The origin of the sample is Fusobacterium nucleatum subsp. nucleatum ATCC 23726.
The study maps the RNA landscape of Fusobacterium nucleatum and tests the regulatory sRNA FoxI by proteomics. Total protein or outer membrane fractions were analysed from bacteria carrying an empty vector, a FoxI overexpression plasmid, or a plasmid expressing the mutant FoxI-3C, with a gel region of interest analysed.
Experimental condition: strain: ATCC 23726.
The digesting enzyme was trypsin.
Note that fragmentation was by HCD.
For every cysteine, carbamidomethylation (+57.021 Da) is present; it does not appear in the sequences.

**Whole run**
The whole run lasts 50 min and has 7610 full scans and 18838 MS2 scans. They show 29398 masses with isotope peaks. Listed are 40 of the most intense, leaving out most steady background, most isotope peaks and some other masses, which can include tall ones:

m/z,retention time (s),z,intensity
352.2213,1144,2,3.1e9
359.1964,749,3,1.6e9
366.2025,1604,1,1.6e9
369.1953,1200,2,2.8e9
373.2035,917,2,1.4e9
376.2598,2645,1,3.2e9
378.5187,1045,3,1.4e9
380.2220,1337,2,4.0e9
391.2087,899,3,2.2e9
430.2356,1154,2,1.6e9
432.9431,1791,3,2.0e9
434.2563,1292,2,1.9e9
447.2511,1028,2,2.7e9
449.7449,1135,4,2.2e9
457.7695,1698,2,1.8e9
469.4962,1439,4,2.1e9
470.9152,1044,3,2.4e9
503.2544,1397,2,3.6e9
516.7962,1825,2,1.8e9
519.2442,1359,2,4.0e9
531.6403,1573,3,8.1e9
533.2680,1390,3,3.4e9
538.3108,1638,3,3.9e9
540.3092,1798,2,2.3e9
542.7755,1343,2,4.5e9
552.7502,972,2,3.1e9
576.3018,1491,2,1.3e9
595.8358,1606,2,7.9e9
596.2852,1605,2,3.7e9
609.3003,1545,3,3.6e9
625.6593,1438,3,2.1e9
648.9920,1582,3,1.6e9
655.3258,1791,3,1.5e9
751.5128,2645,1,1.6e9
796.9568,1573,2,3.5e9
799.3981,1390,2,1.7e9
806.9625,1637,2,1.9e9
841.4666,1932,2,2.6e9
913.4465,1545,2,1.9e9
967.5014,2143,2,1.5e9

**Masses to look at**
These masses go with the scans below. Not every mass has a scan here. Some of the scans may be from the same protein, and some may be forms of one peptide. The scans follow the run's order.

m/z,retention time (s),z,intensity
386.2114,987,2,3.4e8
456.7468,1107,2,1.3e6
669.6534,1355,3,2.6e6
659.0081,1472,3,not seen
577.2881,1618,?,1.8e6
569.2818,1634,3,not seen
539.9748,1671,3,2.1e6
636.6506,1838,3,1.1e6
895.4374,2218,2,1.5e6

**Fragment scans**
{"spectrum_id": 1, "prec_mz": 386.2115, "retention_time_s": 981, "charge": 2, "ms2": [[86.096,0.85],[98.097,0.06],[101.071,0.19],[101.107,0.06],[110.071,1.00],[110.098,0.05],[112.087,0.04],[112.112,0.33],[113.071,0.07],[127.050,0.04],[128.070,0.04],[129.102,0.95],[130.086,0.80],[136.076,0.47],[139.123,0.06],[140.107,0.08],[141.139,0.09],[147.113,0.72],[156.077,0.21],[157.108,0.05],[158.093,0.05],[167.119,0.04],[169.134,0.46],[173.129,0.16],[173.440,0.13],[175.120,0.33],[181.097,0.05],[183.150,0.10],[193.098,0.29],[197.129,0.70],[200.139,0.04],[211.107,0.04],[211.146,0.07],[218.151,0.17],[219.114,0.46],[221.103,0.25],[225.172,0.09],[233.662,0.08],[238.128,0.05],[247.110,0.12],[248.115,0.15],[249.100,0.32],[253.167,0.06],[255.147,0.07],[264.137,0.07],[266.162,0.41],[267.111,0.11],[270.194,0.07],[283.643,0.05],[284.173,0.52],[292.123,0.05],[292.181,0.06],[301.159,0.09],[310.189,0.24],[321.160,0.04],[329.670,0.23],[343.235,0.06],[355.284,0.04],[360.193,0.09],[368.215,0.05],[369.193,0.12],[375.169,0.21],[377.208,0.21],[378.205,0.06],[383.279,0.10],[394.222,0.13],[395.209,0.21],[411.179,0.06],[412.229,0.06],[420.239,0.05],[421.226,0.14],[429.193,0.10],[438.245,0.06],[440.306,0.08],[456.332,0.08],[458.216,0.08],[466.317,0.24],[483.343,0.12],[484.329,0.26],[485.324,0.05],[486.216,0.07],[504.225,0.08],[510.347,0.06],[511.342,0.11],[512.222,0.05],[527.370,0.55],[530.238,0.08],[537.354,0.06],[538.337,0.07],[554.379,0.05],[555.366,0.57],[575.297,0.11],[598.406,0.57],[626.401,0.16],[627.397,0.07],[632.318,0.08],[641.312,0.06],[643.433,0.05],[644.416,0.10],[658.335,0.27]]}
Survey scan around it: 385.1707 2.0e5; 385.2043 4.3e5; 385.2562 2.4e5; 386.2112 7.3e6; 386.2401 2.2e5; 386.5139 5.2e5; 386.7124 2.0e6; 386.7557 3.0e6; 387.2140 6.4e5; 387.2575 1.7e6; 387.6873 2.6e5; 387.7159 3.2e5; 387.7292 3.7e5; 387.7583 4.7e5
Identified fragments: nothing assigned
Top candidate: none found

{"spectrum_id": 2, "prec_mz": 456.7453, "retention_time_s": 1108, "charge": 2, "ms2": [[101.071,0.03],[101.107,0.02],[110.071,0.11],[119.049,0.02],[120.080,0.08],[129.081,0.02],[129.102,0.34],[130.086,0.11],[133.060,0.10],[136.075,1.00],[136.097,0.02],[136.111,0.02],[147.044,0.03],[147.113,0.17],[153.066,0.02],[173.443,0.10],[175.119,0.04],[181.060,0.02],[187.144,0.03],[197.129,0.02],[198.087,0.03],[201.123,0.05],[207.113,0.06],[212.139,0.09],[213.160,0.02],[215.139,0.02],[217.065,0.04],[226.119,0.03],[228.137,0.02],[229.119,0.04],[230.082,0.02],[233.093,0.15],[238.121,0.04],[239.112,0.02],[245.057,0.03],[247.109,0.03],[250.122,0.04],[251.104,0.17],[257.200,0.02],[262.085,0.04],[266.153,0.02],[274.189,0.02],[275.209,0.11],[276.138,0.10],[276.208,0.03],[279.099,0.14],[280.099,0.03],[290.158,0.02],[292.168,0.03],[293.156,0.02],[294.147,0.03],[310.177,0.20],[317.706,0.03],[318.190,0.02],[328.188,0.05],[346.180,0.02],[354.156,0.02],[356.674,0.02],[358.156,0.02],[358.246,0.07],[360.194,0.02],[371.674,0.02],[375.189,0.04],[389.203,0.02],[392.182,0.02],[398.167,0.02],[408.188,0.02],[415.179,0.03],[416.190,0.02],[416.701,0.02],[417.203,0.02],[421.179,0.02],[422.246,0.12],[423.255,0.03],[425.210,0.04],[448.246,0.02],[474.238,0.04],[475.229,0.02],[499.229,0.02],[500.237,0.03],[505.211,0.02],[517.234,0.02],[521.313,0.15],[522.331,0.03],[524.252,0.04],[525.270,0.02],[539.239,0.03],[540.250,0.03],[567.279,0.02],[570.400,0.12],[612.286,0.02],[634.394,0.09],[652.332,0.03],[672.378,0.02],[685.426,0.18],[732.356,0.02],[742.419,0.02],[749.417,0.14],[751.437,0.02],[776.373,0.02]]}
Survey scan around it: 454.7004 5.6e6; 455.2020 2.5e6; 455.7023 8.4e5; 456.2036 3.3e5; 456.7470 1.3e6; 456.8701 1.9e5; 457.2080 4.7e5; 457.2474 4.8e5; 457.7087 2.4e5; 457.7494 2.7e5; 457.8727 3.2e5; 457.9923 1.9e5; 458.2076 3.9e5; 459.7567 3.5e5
Identified fragments: 136.08 -> immonium Y | 129.10 -> y1-H2O | 685.43 -> y6-CH4SO | 251.10 -> a2 | 147.11 -> y1 | 521.31 -> y4 | 279.10 -> b2 | 749.42 -> y6 | 570.40 -> y5-CH4SO | 422.25 -> y3 | 275.21 -> y2 | 130.09 -> y1-NH3 | 634.39 -> y5 | 358.25 -> y3-CH4SO | 328.19 -> int DIV | 317.71 -> y5²⁺ | 257.20 -> y2-H2O | 392.18 -> b3 | 360.19 -> int IVM(+15.99) | 101.11 -> immonium K
Top candidate: YDIVM(+15.99)KK [0.99]

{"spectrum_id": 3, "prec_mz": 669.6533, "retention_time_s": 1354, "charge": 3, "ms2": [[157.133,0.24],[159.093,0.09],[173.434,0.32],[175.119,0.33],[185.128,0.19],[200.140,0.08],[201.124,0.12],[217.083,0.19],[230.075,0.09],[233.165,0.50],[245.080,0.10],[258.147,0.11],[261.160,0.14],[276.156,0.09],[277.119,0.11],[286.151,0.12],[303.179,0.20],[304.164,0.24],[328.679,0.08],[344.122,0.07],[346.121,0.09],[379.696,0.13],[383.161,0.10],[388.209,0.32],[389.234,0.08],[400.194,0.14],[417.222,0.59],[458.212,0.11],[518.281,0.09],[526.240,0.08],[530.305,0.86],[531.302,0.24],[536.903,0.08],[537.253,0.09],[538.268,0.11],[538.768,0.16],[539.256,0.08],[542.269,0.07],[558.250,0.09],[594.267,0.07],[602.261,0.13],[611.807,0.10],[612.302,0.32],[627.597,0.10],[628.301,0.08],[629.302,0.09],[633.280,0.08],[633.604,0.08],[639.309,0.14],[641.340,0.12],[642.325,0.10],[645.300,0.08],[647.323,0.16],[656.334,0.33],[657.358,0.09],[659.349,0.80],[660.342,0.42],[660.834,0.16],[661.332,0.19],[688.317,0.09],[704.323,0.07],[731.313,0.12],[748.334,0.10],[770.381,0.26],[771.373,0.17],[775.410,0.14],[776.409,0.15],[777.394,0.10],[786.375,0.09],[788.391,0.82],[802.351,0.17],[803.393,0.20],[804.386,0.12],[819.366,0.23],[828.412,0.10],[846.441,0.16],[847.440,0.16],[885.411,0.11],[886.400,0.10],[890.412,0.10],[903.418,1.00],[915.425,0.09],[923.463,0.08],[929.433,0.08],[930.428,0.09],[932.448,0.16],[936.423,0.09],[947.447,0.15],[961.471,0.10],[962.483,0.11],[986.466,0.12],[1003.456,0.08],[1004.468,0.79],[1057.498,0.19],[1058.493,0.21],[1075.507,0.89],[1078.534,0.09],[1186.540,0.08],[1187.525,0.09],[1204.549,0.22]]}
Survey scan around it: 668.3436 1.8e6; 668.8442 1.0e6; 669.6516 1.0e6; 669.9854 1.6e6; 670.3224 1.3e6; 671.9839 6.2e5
Identified fragments: 903.42 -> y7 | 1075.51 -> y9 | 530.31 -> y4 | 788.39 -> y6 | 659.35 -> y5 | 1004.47 -> y8 | 417.22 -> y3 | 175.12 -> y1 | 656.33 -> b6 | 770.38 -> y6-H2O | 157.13 -> a2 | 1204.55 -> y10 | 1058.49 -> y9-NH3 | 803.39 -> b7 | 303.18 -> y2 | 1057.50 -> y9-H2O | 185.13 -> b2 | 217.08 -> int TD | 771.37 -> y6-NH3 | 932.45 -> b8 | 947.45 -> y16²⁺ | 775.41 -> a7 | 400.19 -> y3-NH3 | 639.31 -> b6-NH3 | 641.34 -> y5-H2O | 286.15 -> y2-NH3 | 986.47 -> b9-NH3 | 885.41 -> y7-H2O | 458.21 -> b8-NH3²⁺ | 277.12 -> int FE | 886.40 -> y7-NH3 | 642.33 -> y5-NH3 | 915.43 -> b8-NH3 | 786.38 -> b7-NH3 | 1187.53 -> y10-NH3 | 200.14 -> int AK | 1186.54 -> y10-H2O | 344.12 -> int DNN | 594.27 -> y10-NH3²⁺
Top candidate: IAKDNNFEATDEELNQR [0.99]

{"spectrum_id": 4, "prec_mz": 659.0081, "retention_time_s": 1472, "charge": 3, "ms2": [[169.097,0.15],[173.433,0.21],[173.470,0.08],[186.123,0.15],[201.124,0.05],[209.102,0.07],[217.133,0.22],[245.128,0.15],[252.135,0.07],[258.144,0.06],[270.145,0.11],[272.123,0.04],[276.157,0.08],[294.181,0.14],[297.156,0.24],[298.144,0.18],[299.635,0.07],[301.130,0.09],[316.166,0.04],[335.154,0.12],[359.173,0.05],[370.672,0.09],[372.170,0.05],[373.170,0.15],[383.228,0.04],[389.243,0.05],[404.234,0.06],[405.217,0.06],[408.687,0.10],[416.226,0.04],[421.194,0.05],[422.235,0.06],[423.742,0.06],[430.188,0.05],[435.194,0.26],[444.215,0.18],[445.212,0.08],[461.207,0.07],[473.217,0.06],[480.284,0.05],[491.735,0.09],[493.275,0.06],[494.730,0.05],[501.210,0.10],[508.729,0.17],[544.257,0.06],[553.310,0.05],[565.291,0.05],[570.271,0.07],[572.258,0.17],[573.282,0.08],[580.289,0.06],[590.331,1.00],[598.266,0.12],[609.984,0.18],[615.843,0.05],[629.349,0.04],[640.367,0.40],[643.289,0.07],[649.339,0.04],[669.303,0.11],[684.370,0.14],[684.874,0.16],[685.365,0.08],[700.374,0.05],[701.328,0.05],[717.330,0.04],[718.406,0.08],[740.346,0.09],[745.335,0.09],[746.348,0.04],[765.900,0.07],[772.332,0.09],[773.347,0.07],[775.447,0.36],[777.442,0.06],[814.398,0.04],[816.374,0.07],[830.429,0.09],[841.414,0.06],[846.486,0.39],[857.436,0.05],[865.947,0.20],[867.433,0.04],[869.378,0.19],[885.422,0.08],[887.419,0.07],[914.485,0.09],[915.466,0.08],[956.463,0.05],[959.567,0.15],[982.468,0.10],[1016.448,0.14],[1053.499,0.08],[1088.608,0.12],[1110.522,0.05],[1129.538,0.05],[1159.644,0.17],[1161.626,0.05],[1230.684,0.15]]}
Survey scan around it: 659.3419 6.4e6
Identified fragments: 590.33 -> y5 | 846.49 -> y8 | 775.45 -> y7 | 435.19 -> b8-H2O²⁺ | 297.16 -> int PAQ | 217.13 -> a2 | 865.95 -> y16²⁺ | 869.38 -> b8-H2O | 609.98 -> y17³⁺ | 1159.64 -> y11 | 508.73 -> b9²⁺ | 684.87 -> y13²⁺ M+1 | 373.17 -> b6²⁺ | 186.12 -> int GK | 959.57 -> y9 | 169.10 -> int PA | 1230.68 -> y12 | 245.13 -> b2 | 294.18 -> y2 | 1016.45 -> b9 | 684.37 -> y13²⁺ | 1088.61 -> y10 | 598.27 -> int PAEYH | 669.30 -> int PAEYHA | 408.69 -> b7²⁺ | 501.21 -> int AEYH | 830.43 -> y15²⁺ | 745.34 -> b6 | 301.13 -> int YH | 914.49 -> y17²⁺ | 445.21 -> b4 | 765.90 -> y14²⁺ | 209.10 -> int HA | 887.42 -> b8 | 461.21 -> int PAEY | 816.37 -> b7 | 423.74 -> y8²⁺ | 405.22 -> y3-NH3 | 422.24 -> y3 | 493.28 -> y4 | 841.41 -> b16²⁺ | 615.84 -> y12²⁺ | 480.28 -> y9²⁺ | 1129.54 -> b10 | 857.44 -> y16-NH3²⁺ | 272.12 -> int AAE | 316.17 -> b3
Top candidate: FPAEYHAAELAGKPAQFK [0.99]

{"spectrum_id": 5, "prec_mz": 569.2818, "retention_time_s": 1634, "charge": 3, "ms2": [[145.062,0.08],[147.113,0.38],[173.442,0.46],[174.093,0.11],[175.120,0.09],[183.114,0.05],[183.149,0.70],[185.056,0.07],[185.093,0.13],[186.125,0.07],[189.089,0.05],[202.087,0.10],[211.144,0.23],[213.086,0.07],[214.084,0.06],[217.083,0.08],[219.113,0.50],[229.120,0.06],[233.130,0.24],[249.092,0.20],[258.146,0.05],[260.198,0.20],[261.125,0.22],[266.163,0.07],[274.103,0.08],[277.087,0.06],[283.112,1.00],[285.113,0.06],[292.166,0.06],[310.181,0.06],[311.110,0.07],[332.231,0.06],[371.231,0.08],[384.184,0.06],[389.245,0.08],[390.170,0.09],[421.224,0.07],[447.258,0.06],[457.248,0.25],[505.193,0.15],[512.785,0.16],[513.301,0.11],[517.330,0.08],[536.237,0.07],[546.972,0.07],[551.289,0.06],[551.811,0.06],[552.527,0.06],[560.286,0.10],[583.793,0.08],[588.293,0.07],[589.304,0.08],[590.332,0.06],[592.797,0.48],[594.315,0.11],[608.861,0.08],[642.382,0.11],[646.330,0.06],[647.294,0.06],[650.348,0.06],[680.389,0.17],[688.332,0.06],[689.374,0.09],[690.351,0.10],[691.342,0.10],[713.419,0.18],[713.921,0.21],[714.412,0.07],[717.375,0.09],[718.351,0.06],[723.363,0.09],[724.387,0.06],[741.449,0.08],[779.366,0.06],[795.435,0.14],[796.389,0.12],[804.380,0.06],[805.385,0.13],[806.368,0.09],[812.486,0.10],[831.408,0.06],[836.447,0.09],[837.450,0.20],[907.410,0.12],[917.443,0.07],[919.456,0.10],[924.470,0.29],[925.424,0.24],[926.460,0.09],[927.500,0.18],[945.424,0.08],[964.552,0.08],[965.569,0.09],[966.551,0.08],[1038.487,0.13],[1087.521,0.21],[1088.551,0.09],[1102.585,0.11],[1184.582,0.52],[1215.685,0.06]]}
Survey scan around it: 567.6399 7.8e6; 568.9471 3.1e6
Identified fragments: nothing assigned
Top candidate: no peptide assigned

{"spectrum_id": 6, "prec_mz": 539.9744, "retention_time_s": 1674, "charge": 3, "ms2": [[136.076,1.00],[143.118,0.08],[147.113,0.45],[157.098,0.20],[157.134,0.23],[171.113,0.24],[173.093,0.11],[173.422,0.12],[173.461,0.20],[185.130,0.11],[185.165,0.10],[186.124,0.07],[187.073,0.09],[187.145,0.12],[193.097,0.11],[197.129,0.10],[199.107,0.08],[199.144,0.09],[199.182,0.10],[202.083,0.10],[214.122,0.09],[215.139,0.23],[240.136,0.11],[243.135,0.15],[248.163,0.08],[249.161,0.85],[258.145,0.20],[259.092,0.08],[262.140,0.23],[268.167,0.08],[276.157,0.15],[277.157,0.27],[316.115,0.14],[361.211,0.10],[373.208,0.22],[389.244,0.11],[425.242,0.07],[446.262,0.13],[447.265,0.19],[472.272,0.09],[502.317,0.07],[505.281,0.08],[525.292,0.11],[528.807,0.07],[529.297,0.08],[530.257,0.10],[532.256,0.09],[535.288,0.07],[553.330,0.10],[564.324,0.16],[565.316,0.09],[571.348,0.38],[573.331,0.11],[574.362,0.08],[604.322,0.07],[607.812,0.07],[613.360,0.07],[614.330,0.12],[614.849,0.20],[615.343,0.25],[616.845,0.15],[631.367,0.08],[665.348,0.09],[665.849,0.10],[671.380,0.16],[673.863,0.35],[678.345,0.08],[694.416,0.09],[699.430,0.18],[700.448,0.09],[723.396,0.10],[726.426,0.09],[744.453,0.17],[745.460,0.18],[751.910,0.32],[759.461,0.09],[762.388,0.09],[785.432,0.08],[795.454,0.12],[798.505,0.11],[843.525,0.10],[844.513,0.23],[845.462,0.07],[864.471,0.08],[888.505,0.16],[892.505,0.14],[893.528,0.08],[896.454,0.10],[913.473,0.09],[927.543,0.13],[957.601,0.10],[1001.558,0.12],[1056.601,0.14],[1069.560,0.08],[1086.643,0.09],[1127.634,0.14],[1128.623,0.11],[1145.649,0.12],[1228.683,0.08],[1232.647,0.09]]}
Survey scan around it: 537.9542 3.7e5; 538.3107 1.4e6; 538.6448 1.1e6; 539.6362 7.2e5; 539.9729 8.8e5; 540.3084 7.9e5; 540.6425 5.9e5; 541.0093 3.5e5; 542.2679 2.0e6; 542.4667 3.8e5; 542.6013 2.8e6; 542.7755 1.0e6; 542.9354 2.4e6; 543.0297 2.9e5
Identified fragments: 136.08 -> immonium Y | 249.16 -> a2 | 147.11 -> y1 | 571.35 -> y5 | 277.16 -> b2 | 262.14 -> y2 | 614.85 -> y11²⁺ | 699.43 -> y6 | 671.38 -> y12²⁺ | 564.32 -> y10²⁺ | 1127.63 -> y10 | 1056.60 -> y9 | 927.54 -> y8 | 798.51 -> y7 | 553.33 -> y5-H2O | 361.21 -> y3 | 1228.68 -> y11 | 528.81 -> y9²⁺ | 425.24 -> int PIVD
Top candidate: LYLTAEEVKPIVDK [0.99]

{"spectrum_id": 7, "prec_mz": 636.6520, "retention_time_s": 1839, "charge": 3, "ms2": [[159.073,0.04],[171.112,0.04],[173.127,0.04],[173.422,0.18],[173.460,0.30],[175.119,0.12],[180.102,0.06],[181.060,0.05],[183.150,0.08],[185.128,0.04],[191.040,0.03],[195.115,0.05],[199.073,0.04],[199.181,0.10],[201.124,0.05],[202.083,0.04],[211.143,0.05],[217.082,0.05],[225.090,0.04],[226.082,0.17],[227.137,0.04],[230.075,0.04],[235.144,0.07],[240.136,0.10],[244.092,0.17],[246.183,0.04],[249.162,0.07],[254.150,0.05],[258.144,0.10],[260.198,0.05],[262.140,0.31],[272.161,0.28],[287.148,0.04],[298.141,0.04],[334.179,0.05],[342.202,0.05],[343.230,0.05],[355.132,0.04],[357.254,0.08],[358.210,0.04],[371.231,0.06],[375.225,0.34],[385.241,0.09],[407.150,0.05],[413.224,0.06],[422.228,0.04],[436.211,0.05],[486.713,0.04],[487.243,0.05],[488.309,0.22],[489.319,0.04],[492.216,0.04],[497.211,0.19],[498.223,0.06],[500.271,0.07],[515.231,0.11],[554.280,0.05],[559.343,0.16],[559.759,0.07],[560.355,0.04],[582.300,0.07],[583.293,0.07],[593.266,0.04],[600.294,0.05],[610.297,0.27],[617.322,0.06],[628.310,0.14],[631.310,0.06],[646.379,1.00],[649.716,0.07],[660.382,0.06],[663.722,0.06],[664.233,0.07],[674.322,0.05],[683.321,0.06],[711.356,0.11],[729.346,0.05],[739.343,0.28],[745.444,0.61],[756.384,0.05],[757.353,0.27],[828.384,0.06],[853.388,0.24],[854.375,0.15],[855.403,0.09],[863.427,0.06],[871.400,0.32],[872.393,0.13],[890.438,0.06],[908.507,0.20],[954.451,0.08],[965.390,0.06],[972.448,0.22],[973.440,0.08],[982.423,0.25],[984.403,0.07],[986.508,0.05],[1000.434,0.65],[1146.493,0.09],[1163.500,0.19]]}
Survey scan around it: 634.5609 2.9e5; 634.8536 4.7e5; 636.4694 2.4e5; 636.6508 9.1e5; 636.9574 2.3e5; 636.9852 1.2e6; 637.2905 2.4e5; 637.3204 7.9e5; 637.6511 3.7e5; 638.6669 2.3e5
Identified fragments: 646.38 -> y6 | 1000.43 -> b8 | 745.44 -> y7 | 375.23 -> y3 | 871.40 -> b7 | 262.14 -> y2 | 272.16 -> int SAL | 739.34 -> b6-H2O | 757.35 -> b6 | 610.30 -> b5-H2O | 982.42 -> b8-H2O | 853.39 -> b7-H2O | 488.31 -> y4 | 908.51 -> y8 | 1163.50 -> b9 | 497.21 -> b4-H2O | 244.09 -> b2 | 226.08 -> b2-H2O | 559.34 -> y5 | 854.38 -> b7-NH3 | 628.31 -> b5 | 515.23 -> b4 | 258.14 -> int VSA | 240.14 -> int VSA-H2O | 371.23 -> int VSAL | 342.20 -> int LLD | 254.15 -> int SAL-H2O | 185.13 -> int AL | 492.22 -> b8-NH3²⁺
Top candidate: ENDRIENEYVSALLDK [0.99]

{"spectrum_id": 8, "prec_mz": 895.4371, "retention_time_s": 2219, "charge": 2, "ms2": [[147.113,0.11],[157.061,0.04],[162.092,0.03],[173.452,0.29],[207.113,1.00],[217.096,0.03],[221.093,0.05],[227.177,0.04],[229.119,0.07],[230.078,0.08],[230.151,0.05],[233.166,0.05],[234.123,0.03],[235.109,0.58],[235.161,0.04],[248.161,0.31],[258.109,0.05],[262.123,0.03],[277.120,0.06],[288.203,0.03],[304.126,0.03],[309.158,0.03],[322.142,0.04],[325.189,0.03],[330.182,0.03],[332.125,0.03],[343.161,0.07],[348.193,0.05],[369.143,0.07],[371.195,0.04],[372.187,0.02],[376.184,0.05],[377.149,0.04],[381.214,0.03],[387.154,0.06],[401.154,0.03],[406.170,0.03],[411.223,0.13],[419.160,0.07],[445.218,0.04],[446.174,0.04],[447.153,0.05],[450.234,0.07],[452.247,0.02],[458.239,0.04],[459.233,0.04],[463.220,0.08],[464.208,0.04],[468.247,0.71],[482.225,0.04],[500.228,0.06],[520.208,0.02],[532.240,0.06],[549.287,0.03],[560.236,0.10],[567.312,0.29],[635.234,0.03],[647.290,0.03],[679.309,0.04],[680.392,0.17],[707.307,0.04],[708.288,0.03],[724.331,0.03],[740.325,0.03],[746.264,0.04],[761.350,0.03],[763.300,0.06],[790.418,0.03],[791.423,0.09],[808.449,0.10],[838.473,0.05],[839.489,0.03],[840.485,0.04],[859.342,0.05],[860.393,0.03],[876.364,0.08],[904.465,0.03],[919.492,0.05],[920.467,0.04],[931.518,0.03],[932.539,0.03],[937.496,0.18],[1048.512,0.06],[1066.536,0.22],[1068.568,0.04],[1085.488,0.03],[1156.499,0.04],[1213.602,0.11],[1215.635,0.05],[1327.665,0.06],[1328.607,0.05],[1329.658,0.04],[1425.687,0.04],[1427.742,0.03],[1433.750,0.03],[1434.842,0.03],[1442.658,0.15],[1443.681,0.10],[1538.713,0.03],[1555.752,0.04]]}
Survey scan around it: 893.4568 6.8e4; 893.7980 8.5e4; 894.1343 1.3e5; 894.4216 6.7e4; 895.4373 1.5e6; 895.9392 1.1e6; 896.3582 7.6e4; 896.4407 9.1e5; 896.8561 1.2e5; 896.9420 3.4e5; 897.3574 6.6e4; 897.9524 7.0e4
Identified fragments: 207.11 -> a2 | 468.25 -> y4 | 235.11 -> b2 | 248.16 -> y2 | 567.31 -> y5 | 1066.54 -> y9 | 937.50 -> y8 | 680.39 -> y6 | 1442.66 -> y12 | 411.22 -> y3 | 1213.60 -> y10 | 147.11 -> y1 | 808.45 -> y7 | 560.24 -> b5-NH3 | 791.42 -> y7-NH3 | 463.22 -> b4 | 230.08 -> int DN | 229.12 -> int ID | 450.23 -> y4-H2O | 343.16 -> int IDN | 1048.51 -> y9-H2O | 277.12 -> int FE | 1327.67 -> y11 | 230.15 -> y2-H2O | 919.49 -> y8-H2O | 376.18 -> int FID | 258.11 -> int EQ | 348.19 -> b3 | 221.09 -> int GY | 920.47 -> y8-NH3 | 371.20 -> int EQL | 1555.75 -> y13 | 707.31 -> b6-NH3 | 330.18 -> b3-H2O | 217.10 -> b2-H2O | 1538.71 -> y13-NH3 | 724.33 -> b6
Top candidate: SFIDNFEEQLVGYTK [0.99]

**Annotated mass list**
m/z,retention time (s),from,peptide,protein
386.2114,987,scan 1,unknown,-
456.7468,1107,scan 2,YDIVM(+15.99)KK,tig
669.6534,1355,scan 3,IAKDNNFEATDEELNQR,tig
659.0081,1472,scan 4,FPAEYHAAELAGKPAQFK,tig
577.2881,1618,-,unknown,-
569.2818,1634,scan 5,unknown,-
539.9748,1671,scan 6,LYLTAEEVKPIVDK,a variant or close relative of tig
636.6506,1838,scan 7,ENDRIENEYVSALLDK,tig
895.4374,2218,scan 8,SFIDNFEEQLVGYTK,tig

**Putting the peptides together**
- Scans 2, 3, 4, 6, 7 and 8: 6 peptides of Trigger factor (tig, Q8R5Z2) or of its close relatives.